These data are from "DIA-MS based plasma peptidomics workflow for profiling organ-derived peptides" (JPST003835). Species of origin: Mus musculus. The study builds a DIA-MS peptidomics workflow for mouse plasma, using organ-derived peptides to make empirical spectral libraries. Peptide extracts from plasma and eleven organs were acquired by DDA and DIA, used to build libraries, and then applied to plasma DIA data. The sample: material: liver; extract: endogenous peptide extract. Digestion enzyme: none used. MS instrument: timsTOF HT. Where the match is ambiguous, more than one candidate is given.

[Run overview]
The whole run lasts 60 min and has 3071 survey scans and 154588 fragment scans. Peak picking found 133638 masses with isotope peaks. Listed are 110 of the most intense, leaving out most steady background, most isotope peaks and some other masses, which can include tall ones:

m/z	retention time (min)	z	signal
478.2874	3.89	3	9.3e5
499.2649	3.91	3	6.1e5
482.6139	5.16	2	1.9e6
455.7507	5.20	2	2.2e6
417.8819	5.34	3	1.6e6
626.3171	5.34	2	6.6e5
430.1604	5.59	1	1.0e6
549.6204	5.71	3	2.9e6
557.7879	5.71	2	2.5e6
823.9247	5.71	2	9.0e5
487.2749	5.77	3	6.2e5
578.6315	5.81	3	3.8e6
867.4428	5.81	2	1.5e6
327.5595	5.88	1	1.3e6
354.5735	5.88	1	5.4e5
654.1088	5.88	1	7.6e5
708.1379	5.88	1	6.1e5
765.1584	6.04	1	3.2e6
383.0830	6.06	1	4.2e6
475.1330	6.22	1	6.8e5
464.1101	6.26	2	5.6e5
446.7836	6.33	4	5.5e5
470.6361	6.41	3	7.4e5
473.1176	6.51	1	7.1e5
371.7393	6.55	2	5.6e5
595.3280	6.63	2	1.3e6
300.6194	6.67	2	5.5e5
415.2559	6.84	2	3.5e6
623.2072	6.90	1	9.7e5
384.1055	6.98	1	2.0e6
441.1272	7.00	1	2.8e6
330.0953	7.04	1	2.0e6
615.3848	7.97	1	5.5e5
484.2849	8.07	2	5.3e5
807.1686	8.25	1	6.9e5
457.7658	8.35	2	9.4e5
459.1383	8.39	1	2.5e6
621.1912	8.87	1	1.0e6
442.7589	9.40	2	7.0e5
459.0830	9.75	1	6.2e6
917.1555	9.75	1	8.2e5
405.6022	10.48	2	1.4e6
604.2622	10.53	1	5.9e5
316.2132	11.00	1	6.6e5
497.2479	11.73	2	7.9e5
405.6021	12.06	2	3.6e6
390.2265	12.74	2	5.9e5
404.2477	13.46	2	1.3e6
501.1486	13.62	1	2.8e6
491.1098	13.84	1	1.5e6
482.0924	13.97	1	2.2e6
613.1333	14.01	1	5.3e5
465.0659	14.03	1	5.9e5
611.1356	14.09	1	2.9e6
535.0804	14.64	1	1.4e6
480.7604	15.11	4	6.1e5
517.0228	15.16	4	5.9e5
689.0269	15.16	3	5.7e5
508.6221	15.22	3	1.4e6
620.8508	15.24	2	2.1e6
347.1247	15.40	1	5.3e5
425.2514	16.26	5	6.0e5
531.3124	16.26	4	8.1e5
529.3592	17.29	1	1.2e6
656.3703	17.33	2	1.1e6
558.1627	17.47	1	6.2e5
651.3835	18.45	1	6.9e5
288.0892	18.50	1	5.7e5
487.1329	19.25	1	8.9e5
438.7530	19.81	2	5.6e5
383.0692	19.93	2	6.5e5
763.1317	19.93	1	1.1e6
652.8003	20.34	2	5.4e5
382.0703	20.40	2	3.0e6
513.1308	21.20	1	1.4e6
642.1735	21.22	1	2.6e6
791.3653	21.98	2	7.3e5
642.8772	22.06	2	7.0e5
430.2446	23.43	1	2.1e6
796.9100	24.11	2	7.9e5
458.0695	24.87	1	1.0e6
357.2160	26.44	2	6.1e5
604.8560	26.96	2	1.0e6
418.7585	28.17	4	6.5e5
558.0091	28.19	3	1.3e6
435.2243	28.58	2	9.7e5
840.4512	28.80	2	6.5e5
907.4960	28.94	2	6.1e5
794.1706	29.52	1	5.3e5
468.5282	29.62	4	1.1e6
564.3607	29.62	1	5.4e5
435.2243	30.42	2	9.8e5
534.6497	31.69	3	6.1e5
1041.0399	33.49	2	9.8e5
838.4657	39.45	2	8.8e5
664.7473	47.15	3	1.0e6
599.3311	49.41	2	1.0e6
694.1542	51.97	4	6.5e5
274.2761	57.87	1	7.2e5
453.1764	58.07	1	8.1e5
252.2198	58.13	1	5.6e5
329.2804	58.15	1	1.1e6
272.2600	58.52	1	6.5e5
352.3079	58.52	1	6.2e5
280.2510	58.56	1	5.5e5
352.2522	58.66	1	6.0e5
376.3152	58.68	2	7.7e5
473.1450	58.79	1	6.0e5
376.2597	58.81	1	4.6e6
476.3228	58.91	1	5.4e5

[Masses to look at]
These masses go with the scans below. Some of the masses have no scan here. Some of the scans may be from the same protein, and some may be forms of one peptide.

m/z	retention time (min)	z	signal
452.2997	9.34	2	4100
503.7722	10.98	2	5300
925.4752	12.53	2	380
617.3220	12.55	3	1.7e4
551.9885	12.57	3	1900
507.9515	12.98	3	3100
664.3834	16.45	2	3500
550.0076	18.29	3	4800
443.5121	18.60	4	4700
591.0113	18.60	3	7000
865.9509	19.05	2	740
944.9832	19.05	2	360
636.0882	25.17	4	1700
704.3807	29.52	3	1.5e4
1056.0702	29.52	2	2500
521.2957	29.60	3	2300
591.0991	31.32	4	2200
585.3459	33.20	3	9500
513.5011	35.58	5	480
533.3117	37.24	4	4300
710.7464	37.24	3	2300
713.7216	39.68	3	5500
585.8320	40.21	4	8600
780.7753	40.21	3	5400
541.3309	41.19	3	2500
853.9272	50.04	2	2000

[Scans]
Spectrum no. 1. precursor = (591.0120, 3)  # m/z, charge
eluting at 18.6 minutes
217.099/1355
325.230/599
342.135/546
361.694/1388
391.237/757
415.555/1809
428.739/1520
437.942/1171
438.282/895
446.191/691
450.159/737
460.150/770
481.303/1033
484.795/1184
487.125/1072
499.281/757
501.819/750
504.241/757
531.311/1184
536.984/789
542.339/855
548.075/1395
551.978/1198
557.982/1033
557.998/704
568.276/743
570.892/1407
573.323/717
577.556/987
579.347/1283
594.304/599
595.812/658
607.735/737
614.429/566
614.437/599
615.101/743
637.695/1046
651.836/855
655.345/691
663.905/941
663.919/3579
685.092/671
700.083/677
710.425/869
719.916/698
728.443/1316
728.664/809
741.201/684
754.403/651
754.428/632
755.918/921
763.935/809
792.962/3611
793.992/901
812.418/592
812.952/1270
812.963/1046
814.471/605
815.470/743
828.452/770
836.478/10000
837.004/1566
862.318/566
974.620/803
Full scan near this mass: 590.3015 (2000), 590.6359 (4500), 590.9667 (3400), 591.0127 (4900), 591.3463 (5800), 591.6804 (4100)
Matched peaks: 614.437 y5, 663.919 y11++, 728.443 y12++, 792.962 y13++, 836.478 y14++, 812.963 b14++, 542.339 y9-H2O++
Suggested sequence: VSEEPKVKEMVRVLK
Conf.: confident
Source protein: Large ribosomal subunit protein uL10m (Mrpl10, Q3TBW2)

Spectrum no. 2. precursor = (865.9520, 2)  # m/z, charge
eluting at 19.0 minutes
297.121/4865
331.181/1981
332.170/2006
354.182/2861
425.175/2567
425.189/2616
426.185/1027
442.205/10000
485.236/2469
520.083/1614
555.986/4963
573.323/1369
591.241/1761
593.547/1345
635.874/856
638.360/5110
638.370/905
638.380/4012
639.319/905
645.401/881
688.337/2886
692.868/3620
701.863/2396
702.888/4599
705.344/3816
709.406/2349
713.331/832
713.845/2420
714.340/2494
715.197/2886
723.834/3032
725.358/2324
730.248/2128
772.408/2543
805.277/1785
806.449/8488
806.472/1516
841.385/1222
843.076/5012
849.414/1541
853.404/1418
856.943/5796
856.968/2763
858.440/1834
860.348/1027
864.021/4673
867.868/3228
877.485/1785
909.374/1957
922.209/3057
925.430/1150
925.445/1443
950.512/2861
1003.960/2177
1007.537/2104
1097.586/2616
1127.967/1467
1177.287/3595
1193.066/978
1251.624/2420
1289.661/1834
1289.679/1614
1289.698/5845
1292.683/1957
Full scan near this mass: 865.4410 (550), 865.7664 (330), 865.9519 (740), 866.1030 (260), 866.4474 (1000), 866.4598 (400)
Matched peaks: 638.360 y6, 709.406 y7, 806.449 y8, 877.485 y9, 1289.679 y13, 442.205 b5, 725.358 b8, 925.430 b10, 297.121 b4-NH3, 425.175 b5-NH3, 713.845 b15-NH3++, 856.943 p-H2O++, 714.340 b15-NH3++ 13C
Suggested sequence: QGGAQPSVEAPAPPRPTA
Conf.: fairly confident
Source protein: Mitochondrial glutamate carrier 1 (Slc25a22, Q9D6M3)

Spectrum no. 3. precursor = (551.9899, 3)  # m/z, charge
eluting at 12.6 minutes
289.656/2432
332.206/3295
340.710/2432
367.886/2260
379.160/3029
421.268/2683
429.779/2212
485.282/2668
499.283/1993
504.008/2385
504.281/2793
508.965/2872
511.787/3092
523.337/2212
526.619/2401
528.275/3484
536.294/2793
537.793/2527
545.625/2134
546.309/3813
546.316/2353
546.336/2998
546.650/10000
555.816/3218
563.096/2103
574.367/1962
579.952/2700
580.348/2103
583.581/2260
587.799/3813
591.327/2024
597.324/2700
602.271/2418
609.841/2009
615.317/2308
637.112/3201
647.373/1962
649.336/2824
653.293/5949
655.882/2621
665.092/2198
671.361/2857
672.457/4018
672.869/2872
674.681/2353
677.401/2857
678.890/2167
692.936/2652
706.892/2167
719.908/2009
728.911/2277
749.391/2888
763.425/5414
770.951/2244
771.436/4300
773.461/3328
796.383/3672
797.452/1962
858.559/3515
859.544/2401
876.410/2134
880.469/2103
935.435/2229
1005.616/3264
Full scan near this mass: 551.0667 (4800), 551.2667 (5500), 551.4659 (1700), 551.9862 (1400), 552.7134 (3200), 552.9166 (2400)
Matched peaks: 672.457 y6, 858.559 y8, 429.779 y8++, 1005.616 y9, 655.882 y12++, 719.908 y13++, 763.425 y14++, 289.656 b5++, 649.336 b6, 421.268 y8-NH3++, 647.373 y12-NH3++, 546.309 p-NH3+++, 379.160 SQY internal
Suggested sequence: KSQYAAFSVGRKKAL
Conf.: confident
Source protein: Complement C1q tumor necrosis factor-related protein 1 (C1qtnf1, Q9QXP7)

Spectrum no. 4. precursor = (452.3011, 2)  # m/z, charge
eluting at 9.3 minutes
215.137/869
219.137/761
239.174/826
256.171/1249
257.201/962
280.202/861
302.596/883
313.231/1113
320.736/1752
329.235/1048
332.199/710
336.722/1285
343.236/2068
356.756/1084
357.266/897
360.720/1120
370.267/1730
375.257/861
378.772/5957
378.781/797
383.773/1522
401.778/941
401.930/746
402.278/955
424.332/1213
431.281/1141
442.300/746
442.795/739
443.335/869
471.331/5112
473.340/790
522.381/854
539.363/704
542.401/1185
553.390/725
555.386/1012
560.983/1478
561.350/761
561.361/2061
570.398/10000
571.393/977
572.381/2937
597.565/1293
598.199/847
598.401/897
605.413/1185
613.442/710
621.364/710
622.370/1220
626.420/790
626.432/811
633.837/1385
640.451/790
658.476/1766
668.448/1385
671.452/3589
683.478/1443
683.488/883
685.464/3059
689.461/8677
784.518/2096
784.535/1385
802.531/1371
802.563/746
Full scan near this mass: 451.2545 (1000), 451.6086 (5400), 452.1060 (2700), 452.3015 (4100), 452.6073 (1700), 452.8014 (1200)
Matched peaks: 219.137 y2, 561.361 y5, 689.461 y6, 802.531 y7, 401.778 y7++, 215.137 b2, 343.236 b3, 471.331 b4, 572.381 b5, 685.464 b6, 784.535 b7, 671.452 y6-H2O, 336.722 y6-NH3++, 668.448 b6-NH3, 383.773 b7-H2O++, 443.335 a4, 402.278 y7++ 13C
Suggested sequence: TLKKTLVT
Conf.: confident
Source protein: Protein RRP5 homolog (Pdcd11, Q6NS46)

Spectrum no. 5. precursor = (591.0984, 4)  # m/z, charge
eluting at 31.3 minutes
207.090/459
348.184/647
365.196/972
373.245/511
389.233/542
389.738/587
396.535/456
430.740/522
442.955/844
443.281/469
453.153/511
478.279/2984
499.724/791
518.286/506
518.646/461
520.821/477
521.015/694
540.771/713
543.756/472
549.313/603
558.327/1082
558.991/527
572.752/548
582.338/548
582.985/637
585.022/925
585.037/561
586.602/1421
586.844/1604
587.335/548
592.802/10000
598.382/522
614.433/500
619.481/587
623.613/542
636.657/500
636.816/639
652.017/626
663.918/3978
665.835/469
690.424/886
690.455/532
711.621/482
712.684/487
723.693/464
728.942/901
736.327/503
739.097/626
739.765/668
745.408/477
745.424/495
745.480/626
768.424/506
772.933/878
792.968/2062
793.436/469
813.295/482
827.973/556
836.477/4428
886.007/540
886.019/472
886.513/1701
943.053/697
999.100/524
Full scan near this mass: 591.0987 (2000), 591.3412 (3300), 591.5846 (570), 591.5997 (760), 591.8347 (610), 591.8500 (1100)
Relative to scan 1, the neutral mass is about 590.35 Da heavier. Recurring here: that scan's y5, y11++, y13++ and y14++.
Matched peaks: 614.433 y5, 745.480 y6, 373.245 y6++, 663.918 y11++, 442.955 y11+++, 792.968 y13++, 836.477 y14++, 886.007 y15++, 999.100 y17++, 365.196 b3, 478.279 b4, 690.424 b6, 389.233 b7++, 518.286 b9++, 739.097 b19+++, 827.973 y14-NH3++, 586.602 p-H2O++++, 586.844 p-NH3++++
Suggested sequence: HNLLLVSEEPKVKEMVRVLK
Conf.: fairly confident
Source protein: Large ribosomal subunit protein uL10m (Mrpl10, Q3TBW2)

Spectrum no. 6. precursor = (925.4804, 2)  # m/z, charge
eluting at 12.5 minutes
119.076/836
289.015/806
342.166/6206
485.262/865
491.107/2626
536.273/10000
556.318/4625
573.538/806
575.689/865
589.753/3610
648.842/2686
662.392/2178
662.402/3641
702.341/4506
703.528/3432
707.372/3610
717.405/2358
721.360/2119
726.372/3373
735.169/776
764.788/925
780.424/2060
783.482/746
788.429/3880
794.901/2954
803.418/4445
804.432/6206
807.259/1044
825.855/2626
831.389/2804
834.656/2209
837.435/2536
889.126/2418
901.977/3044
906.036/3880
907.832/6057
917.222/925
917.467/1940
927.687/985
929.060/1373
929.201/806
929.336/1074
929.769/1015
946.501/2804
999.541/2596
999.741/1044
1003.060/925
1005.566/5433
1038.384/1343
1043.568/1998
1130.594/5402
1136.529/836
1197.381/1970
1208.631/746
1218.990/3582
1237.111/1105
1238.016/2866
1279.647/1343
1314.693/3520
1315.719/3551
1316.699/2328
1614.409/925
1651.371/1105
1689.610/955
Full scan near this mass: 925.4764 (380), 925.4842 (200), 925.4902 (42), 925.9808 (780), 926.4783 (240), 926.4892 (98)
Matched peaks: 342.166 y3, 536.273 y5, 717.405 b6, 804.432 b7, 1043.568 b10, 1130.594 b11, 1314.693 b13, 803.418 b16++, 702.341 y7-H2O, 721.360 y15-H2O++, 648.842 b13-H2O++, 794.901 b16-NH3++
Suggested sequence: AYRTPKSPAASPSPPPPE
Conf.: fairly confident
Source protein: Phosphatidylcholine-sterol acyltransferase (Lcat, P16301)

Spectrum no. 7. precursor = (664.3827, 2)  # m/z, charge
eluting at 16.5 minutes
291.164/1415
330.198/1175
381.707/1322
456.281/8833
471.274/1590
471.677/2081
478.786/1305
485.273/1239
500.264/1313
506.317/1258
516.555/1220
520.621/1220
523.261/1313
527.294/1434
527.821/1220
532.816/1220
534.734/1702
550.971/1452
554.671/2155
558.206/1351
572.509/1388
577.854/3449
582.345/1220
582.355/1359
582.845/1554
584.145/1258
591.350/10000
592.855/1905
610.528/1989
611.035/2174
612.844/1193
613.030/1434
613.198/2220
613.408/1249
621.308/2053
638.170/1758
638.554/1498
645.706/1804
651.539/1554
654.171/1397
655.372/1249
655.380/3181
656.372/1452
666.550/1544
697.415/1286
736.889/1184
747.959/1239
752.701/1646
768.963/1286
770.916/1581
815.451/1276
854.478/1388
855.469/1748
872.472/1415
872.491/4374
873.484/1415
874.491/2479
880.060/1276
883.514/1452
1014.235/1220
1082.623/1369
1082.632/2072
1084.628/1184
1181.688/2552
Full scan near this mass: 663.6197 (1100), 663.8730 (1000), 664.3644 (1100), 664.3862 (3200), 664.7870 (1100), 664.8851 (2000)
Matched peaks: 456.281 y4, 872.491 b9, 485.273 b10++, 1082.623 b11, 1181.688 b12, 591.350 b12++, 854.478 b9-H2O, 855.469 b9-NH3, 532.816 b11-H2O++, 582.345 b12-H2O++, 655.380 p-H2O++, 582.845 b12-H2O++ 13C
Suggested sequence: KTADAKASVPLVQ
Conf.: fairly confident
Source protein: Pyridoxal phosphate homeostasis protein (Plpbp, Q9Z2Y8)

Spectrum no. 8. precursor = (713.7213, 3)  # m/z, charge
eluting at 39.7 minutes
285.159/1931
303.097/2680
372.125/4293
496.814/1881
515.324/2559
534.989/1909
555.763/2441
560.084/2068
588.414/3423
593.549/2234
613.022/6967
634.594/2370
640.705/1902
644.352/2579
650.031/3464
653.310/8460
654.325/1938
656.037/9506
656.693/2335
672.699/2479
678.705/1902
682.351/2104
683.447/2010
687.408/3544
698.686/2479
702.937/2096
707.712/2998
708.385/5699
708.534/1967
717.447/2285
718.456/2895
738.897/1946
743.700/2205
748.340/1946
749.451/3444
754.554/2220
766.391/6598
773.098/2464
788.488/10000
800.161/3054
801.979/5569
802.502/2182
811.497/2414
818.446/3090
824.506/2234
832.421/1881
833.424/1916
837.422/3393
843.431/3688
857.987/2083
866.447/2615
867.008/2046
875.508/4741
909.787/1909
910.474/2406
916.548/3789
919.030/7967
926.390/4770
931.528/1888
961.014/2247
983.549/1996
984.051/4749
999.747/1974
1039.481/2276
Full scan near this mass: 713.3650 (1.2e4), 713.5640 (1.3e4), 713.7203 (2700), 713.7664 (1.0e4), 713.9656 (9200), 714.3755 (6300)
Matched peaks: 588.414 y5, 717.447 y6, 788.488 y7, 916.548 y8, 515.324 y9++, 801.979 y15++, 875.508 y16++, 919.030 y17++, 613.022 y17+++, 983.549 y18++, 656.037 y18+++, 303.097 b2, 926.390 b8, 1039.481 b9, 555.763 b10++, 961.014 b17++, 749.451 y14-H2O++, 867.008 y16-NH3++, 372.125 b3-H2O, 707.712 p-H2O+++
Suggested sequence: (+42.01)-MESFSSKSLALQAEKKLLS
Conf.: confident
Source protein: Tumor necrosis factor alpha-induced protein 8-like protein 2 (Tnfaip8l2, Q9D8Y7)

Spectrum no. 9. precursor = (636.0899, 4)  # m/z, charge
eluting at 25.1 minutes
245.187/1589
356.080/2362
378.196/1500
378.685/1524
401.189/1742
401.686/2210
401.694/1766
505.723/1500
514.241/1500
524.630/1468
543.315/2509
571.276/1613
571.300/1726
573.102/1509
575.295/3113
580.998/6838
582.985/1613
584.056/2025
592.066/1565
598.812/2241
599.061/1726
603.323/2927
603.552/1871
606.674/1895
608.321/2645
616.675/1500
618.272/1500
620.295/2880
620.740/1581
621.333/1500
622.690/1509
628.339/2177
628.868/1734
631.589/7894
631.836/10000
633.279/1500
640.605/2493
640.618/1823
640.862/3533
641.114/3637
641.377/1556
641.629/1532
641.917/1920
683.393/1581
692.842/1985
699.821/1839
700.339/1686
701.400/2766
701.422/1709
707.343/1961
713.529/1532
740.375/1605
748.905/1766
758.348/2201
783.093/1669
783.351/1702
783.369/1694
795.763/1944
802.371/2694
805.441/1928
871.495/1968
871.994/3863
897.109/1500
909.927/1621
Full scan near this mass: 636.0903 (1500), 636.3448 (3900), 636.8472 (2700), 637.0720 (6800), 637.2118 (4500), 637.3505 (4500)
Matched peaks: 245.187 y2, 701.400 y12++, 580.998 y15+++, 401.189 b6++, 514.241 b8++, 699.821 b11++, 620.295 b5-H2O, 783.351 b6-H2O, 505.723 b8-NH3++, 631.589 p-H2O++++, 631.836 p-NH3++++, 401.694 b6++ 13C
Suggested sequence: EHRSQYPEIEEVVSKKDNKLL
Conf.: fairly confident
Source protein: NADH dehydrogenase [ubiquinone] 1 alpha subcomplex assembly factor 4 (Ndufaf4, Q9D1H6)

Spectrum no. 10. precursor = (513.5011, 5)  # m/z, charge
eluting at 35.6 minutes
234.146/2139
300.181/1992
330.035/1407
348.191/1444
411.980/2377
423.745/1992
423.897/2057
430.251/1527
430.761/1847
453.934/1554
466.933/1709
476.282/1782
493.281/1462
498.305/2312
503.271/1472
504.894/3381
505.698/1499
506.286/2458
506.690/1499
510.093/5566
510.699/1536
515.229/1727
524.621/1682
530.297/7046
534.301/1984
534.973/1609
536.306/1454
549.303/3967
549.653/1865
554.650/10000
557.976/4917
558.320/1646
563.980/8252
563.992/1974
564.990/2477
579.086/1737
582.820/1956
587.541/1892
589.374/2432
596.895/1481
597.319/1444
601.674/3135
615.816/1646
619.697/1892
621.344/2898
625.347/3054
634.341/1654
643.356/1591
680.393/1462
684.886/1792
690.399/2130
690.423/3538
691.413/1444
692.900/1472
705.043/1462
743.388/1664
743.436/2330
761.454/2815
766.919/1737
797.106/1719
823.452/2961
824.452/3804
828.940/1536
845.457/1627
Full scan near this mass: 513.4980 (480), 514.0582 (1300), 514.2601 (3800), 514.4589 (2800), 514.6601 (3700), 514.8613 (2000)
Matched peaks: 234.146 y2, 348.191 y3, 476.282 y4, 589.374 y5, 690.423 y6, 761.454 y7, 493.281 y14+++, 498.305 b4, 643.356 b10++, 692.900 b11++, 530.297 b13+++, 845.457 b14++, 563.980 b14+++, 601.674 b15+++, 625.347 b16+++, 743.436 y7-H2O, 510.093 p-NH3^5, 503.271 RFAQ internal
Suggested sequence: RILDRERFAQVFGTLATLKNSK
Conf.: confident
Source protein: Transmembrane protein 186 (Tmem186, Q9CR76)

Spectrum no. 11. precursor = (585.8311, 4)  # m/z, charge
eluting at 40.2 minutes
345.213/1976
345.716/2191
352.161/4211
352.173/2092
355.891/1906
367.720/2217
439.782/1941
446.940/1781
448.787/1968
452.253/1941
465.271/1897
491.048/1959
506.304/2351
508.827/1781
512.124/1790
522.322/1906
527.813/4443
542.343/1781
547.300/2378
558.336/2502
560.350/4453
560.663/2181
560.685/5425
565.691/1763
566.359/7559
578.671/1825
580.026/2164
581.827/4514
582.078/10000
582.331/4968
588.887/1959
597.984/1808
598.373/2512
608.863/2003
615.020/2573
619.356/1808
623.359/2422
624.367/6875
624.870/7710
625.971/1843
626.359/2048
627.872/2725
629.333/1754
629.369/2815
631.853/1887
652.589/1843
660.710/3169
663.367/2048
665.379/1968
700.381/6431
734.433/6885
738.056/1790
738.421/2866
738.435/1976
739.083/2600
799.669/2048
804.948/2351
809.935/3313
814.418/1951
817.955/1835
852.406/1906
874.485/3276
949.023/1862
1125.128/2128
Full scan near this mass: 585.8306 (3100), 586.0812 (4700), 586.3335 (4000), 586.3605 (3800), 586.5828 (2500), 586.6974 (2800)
Matched peaks: 352.161 y2, 624.367 y10++, 738.421 y12++, 700.381 y17+++, 734.433 b6, 367.720 b6++, 547.300 b9++, 738.435 b12++, 874.485 b15++, 624.870 y10++ 13C
Suggested sequence: KILQNHMLDLRIANSKLFW
Conf.: fairly confident
Source protein: Glucokinase regulatory protein (Gckr, Q91X44)

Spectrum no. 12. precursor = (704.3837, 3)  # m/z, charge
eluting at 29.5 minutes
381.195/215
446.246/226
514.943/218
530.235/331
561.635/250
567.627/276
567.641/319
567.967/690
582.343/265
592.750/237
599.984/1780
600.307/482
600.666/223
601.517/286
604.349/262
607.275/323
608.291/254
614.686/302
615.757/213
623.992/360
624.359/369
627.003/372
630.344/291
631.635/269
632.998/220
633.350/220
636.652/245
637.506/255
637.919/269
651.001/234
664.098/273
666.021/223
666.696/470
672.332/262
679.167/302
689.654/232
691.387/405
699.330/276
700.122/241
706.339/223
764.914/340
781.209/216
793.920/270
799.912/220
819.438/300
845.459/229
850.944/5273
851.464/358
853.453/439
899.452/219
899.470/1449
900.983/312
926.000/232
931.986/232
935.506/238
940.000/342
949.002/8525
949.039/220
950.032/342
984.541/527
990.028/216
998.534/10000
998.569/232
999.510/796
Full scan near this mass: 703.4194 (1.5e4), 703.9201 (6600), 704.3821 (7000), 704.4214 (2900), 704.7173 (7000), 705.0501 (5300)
Matched peaks: 691.387 b14++, 764.914 b15++, 850.944 b17++, 899.470 b18++, 949.002 b19++, 998.534 b20++, 940.000 b19-H2O++, 990.028 b20-NH3++
Suggested sequence: SALSGPGQKRSIQAFGDPVVP
Conf.: fairly confident
Source protein: Glucokinase regulatory protein (Gckr, Q91X44)

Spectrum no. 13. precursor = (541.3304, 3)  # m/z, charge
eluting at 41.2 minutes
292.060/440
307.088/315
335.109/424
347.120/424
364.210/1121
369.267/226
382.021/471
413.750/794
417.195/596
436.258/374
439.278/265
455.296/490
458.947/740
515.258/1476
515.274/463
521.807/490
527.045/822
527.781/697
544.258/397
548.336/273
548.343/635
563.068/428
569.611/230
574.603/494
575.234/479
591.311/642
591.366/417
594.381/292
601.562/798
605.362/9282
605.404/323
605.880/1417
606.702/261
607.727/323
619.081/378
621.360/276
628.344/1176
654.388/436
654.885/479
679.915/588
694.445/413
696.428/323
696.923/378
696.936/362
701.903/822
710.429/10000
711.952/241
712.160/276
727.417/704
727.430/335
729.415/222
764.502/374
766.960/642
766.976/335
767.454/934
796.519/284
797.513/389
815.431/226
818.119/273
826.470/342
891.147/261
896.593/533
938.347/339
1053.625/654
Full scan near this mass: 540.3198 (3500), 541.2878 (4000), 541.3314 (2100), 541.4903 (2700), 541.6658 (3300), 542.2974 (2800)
Matched peaks: 796.519 y7, 515.258 b5, 628.344 b6, 727.417 b7, 364.210 b7++, 826.470 b8, 413.750 b8++, 548.336 b10++, 605.362 b11++, 710.429 b13++, 766.960 b14++, 696.428 y13-NH3++, 701.903 b13-NH3++, 696.936 y13-NH3++ 13C
Suggested sequence: RGDSVIVVLRNPLIA
Conf.: confident
Source protein: Small nuclear ribonucleoprotein Sm D2 (Snrpd2, P62317)

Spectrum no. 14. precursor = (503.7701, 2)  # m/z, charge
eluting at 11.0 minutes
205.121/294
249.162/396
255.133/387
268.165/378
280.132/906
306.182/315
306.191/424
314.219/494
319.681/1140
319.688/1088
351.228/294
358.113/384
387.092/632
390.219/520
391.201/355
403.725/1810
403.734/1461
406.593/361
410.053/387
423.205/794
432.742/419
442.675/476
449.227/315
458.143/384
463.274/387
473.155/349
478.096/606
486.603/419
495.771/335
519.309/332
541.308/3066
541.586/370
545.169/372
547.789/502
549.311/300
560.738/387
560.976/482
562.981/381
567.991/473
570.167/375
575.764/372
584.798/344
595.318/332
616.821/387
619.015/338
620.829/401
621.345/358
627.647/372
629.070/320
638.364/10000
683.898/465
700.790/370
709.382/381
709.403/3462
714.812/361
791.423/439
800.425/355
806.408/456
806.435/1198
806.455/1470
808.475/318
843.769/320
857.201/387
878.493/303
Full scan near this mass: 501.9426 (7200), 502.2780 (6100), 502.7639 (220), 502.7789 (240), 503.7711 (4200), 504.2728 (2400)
Relative to scan 2, the neutral mass is about 724.36 Da lighter. Shared peaks include that scan's y6, y7 and y8.
Matched peaks: 541.308 y5, 638.364 y6, 319.688 y6++, 709.403 y7, 806.455 y8, 403.734 y8++, 621.345 y6-NH3, 280.132 b3-H2O, 519.309 PAPPR internal
Suggested sequence: EAPAPPRPTA
Conf.: fairly confident
Source protein: Mitochondrial glutamate carrier 1 (Slc25a22, Q9D6M3)

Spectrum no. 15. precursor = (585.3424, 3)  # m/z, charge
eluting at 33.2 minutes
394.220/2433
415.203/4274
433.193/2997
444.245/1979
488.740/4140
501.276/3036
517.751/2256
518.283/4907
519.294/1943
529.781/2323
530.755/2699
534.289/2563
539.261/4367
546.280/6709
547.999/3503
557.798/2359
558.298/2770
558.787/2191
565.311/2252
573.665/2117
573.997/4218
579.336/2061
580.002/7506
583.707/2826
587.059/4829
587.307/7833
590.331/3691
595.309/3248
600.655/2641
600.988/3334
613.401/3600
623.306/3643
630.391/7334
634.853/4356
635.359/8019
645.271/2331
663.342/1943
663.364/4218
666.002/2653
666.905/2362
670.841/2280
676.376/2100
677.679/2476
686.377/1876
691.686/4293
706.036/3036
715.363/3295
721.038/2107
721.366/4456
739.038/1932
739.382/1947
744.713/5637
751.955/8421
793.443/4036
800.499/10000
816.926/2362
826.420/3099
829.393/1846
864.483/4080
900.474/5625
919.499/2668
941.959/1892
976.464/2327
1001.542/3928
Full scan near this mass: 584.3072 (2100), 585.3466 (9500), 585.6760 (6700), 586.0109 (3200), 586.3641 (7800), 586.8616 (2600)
Matched peaks: 630.391 y6, 800.499 y8, 666.905 y13++, 751.955 y15++, 663.364 b7, 826.420 b8, 635.359 a7, 579.336 p-H2O+++
Suggested sequence: NHGIAGLYKGLGATLLR
Conf.: fairly confident
Source protein: Mitochondrial glutamate carrier 1 (Slc25a22, Q9D6M3)

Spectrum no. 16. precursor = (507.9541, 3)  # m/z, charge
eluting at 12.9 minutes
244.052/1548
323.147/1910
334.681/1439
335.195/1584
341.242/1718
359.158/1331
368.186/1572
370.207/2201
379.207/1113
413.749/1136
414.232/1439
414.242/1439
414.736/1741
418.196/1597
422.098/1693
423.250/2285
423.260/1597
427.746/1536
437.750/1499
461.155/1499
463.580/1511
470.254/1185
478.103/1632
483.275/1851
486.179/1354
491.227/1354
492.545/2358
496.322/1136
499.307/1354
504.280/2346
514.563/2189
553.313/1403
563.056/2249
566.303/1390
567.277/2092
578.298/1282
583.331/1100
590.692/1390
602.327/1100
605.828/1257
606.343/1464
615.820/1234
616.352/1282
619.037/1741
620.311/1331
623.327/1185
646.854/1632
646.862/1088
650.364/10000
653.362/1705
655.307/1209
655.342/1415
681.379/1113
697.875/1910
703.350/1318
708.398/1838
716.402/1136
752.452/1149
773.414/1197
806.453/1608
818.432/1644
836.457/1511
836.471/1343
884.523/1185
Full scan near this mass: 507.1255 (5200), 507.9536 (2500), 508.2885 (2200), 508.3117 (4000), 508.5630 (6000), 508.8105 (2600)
Matched peaks: 553.313 y5, 650.364 y6, 836.457 y8, 646.854 y13++, 773.414 b8, 323.147 y3-H2O, 602.327 y12-H2O++, 427.746 b9-H2O++, 646.862 b13-NH3++
Suggested sequence: KTADAKASVPLVQGH
Conf.: fairly confident
Source protein: Pyridoxal phosphate homeostasis protein (Plpbp, Q9Z2Y8)

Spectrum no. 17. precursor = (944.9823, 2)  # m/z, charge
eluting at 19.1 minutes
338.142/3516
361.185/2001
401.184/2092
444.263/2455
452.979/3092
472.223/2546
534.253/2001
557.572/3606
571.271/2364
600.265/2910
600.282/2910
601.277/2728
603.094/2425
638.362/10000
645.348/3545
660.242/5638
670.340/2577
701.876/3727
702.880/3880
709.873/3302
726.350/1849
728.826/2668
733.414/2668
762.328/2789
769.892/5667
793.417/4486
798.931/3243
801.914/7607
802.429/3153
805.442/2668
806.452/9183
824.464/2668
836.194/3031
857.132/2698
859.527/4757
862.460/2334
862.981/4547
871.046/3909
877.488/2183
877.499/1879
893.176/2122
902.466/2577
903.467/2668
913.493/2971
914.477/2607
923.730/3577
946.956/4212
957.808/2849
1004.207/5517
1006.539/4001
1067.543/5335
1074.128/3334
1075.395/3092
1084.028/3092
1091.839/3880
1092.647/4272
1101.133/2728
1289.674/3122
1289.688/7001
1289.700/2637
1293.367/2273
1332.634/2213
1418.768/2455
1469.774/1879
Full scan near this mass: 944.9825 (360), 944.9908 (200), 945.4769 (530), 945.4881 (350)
Against scan 2, the neutral mass is about 158.06 Da heavier. Recurring here: that scan's y6, y8, y9 and y13.
Matched peaks: 444.263 y4, 638.362 y6, 806.452 y8, 877.488 y9, 1006.539 y10, 1289.688 y13, 645.348 y13++, 801.914 y17++, 401.184 b5, 472.223 b6, 600.282 b7, 793.417 y17-NH3++
Suggested sequence: SAQGGAQPSVEAPAPPRPTA
Conf.: fairly confident
Source protein: Mitochondrial glutamate carrier 1 (Slc25a22, Q9D6M3)

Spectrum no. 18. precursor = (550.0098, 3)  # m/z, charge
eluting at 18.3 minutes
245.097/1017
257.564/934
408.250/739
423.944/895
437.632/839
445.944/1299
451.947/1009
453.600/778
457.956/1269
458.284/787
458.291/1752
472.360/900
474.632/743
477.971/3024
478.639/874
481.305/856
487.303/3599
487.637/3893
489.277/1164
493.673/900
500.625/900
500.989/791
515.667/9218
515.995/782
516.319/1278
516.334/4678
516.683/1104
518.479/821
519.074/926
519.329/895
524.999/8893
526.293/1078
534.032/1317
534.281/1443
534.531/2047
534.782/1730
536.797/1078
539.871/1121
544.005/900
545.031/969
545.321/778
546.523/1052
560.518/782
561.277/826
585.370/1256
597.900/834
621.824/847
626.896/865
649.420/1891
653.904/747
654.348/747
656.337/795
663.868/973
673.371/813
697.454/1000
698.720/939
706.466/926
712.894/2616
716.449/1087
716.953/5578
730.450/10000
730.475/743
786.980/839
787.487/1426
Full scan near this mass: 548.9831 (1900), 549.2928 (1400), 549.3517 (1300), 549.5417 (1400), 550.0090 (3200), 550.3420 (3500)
Matched peaks: no ion series assigned
Suggested sequence: none found

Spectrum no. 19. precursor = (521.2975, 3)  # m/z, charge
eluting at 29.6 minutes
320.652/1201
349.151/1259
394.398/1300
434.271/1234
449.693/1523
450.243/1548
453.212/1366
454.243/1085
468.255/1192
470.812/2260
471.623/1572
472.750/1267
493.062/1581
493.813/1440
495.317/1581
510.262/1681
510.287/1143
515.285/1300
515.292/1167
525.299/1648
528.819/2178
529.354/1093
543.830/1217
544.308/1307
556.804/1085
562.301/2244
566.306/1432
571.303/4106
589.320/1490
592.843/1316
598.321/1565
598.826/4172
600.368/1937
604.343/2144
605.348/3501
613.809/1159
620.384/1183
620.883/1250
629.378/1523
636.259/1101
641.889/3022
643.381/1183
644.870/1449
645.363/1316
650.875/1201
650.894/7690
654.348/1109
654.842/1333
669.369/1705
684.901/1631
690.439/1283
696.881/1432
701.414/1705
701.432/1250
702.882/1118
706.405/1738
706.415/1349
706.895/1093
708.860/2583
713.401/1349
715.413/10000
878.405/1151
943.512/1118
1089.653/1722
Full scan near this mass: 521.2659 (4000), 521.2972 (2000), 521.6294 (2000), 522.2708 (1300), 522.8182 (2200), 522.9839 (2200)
Matched peaks: 604.343 b5, 493.813 b8++, 600.368 b10++, 650.894 b11++, 715.413 b12++, 641.889 b11-H2O++, 706.405 b12-H2O++, 706.895 b12-NH3++, 515.292 p-H2O+++
Suggested sequence: TKNLFLIRVNTEN
Conf.: fairly confident
Source protein: NudC domain-containing protein 1 (Nudcd1, Q6PIP5)

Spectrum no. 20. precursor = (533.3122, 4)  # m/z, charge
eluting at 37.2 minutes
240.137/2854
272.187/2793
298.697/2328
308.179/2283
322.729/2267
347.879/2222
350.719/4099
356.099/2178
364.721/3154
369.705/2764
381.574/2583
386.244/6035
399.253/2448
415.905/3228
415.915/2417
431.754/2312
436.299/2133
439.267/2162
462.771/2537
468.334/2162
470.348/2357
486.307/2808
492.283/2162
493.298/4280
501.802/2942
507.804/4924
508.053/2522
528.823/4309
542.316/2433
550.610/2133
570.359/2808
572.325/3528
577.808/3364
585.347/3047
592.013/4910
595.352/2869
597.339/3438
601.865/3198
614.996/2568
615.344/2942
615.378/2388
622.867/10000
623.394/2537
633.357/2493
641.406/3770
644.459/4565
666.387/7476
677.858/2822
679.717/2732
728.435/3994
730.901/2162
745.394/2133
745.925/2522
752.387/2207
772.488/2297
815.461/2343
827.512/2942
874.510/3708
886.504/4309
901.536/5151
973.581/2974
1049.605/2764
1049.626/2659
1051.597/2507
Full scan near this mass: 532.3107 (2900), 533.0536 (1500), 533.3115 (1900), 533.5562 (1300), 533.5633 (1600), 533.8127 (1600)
Matched peaks: 772.488 y7, 901.536 y8, 622.867 y11++, 666.387 y12++, 486.307 b5, 615.344 b6, 308.179 b6++, 728.435 b7, 364.721 b7++, 886.504 b9, 492.283 b10++, 572.325 b16+++, 597.339 b6-H2O
Suggested sequence: SAKAKELASPVFEEVKKLVG
Conf.: fairly confident
Source protein: Tryptophan--tRNA ligase, mitochondrial (Wars2, Q9CYK1)

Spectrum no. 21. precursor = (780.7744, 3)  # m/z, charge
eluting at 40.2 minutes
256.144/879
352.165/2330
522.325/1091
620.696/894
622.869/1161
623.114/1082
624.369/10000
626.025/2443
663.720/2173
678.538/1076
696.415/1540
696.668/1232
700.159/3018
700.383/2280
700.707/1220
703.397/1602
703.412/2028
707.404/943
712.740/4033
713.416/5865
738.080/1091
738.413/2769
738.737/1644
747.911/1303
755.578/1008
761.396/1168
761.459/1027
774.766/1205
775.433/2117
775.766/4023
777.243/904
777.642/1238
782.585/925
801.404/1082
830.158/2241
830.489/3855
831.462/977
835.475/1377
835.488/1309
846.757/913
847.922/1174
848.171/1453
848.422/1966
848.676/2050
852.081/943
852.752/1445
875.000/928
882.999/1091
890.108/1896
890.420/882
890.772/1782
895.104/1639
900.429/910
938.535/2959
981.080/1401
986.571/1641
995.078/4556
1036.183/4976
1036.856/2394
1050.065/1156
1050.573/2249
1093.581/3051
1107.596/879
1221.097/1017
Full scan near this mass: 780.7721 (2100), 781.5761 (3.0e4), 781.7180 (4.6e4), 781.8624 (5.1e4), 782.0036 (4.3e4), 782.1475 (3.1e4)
The same neutral mass as scan 11, at another charge and at about the same time. The peaks in common include that scan's y2, y10++, y12++ and y17+++.
Matched peaks: 352.165 y2, 624.369 y10++, 738.413 y12++, 1050.065 y17++, 700.383 y17+++, 1093.581 b9, 938.535 b16++, 995.078 b17++, 848.422 y7-NH3, 986.571 b17-NH3++, 774.766 p-H2O+++, 1050.573 y17++ 13C
Suggested sequence: KILQNHMLDLRIANSKLFW
Conf.: fairly confident
Source protein: Glucokinase regulatory protein (Gckr, Q91X44)

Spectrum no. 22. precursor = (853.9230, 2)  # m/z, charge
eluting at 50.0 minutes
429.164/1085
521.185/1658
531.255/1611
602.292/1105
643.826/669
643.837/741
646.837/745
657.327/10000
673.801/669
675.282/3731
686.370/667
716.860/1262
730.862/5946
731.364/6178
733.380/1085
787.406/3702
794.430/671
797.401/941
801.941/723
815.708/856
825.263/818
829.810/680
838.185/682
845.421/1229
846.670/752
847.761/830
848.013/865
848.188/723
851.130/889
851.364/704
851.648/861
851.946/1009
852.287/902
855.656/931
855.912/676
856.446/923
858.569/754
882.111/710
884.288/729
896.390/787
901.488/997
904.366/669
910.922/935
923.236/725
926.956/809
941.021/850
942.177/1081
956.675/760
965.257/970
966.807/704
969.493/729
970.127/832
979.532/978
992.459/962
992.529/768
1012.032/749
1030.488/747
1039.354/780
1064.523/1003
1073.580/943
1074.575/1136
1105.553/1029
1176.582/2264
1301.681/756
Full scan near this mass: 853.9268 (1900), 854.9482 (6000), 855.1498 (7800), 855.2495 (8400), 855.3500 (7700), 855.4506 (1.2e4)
Matched peaks: 531.255 y4, 602.292 y5, 1073.580 y9, 1301.681 y11, 797.401 y13++, 521.185 b4, 992.459 b8, 1105.553 b9, 1176.582 b10, 657.327 b11++, 730.862 b12++, 787.406 b13++, 845.421 p-NH3++, 731.364 b12++ 13C, 1074.575 y9 13C
Suggested sequence: (+42.01)-AEYDLTTRIAHFLD
Conf.: confident
Source protein: Eukaryotic translation initiation factor 3 subunit E (Eif3e, P60229)

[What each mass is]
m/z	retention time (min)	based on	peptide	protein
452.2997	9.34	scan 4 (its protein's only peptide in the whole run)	TLKKTLVT	Pdcd11 (rests on one peptide)
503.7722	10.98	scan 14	EAPAPPRPTA	Slc25a22
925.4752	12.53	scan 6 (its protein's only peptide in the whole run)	AYRTPKSPAASPSPPPPE	Lcat (rests on one peptide)
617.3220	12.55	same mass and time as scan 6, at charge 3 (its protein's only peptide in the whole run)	AYRTPKSPAASPSPPPPE	Lcat (rests on one peptide)
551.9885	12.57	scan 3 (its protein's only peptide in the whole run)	KSQYAAFSVGRKKAL	C1qtnf1 (rests on one peptide)
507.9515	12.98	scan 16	KTADAKASVPLVQGH	Plpbp
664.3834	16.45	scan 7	KTADAKASVPLVQ	Plpbp
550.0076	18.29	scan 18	not assigned	-
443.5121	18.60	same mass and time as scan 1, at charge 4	VSEEPKVKEMVRVLK	Mrpl10
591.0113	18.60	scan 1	VSEEPKVKEMVRVLK	Mrpl10
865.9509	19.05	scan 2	QGGAQPSVEAPAPPRPTA	Slc25a22
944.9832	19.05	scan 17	SAQGGAQPSVEAPAPPRPTA	Slc25a22
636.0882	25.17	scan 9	EHRSQYPEIEEVVSKKDNKLL	Ndufaf4
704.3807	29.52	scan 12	SALSGPGQKRSIQAFGDPVVP	Gckr
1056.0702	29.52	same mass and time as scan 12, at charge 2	SALSGPGQKRSIQAFGDPVVP	Gckr
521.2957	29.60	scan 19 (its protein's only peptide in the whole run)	TKNLFLIRVNTEN	Nudcd1 (rests on one peptide)
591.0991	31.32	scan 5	HNLLLVSEEPKVKEMVRVLK	Mrpl10
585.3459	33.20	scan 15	NHGIAGLYKGLGATLLR	Slc25a22
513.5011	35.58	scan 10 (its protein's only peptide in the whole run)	RILDRERFAQVFGTLATLKNSK	Tmem186 (rests on one peptide)
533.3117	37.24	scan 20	SAKAKELASPVFEEVKKLVG	Wars2
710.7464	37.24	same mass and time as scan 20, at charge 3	SAKAKELASPVFEEVKKLVG	Wars2
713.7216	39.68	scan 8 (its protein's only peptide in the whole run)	(+42.01)-MESFSSKSLALQAEKKLLS	Tnfaip8l2 (rests on one peptide)
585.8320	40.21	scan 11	KILQNHMLDLRIANSKLFW	Gckr
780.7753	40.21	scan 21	KILQNHMLDLRIANSKLFW	Gckr
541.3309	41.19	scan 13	RGDSVIVVLRNPLIA	Snrpd2
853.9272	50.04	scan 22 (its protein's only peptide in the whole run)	(+42.01)-AEYDLTTRIAHFLD	Eif3e (rests on one peptide)

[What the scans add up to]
- Scans 1 and 5: 2 peptides of Large ribosomal subunit protein uL10m (Mrpl10, Q3TBW2). These scans cover residues 150-169 of its 262 residues.
- Scans 2, 14, 15 and 17: 4 peptides of Mitochondrial glutamate carrier 1 (Slc25a22, Q9D6M3). These scans cover residues 151-170 and 180-196 of its 323 residues.
- Scans 7 and 16: 2 peptides of Pyridoxal phosphate homeostasis protein (Plpbp, Q9Z2Y8). These scans cover residues 260-274 of its 274 residues.
- Scans 11, 12 and 21: 2 peptides of Glucokinase regulatory protein (Gckr, Q91X44). These scans cover residues 499-517 and 603-623 of its 623 residues.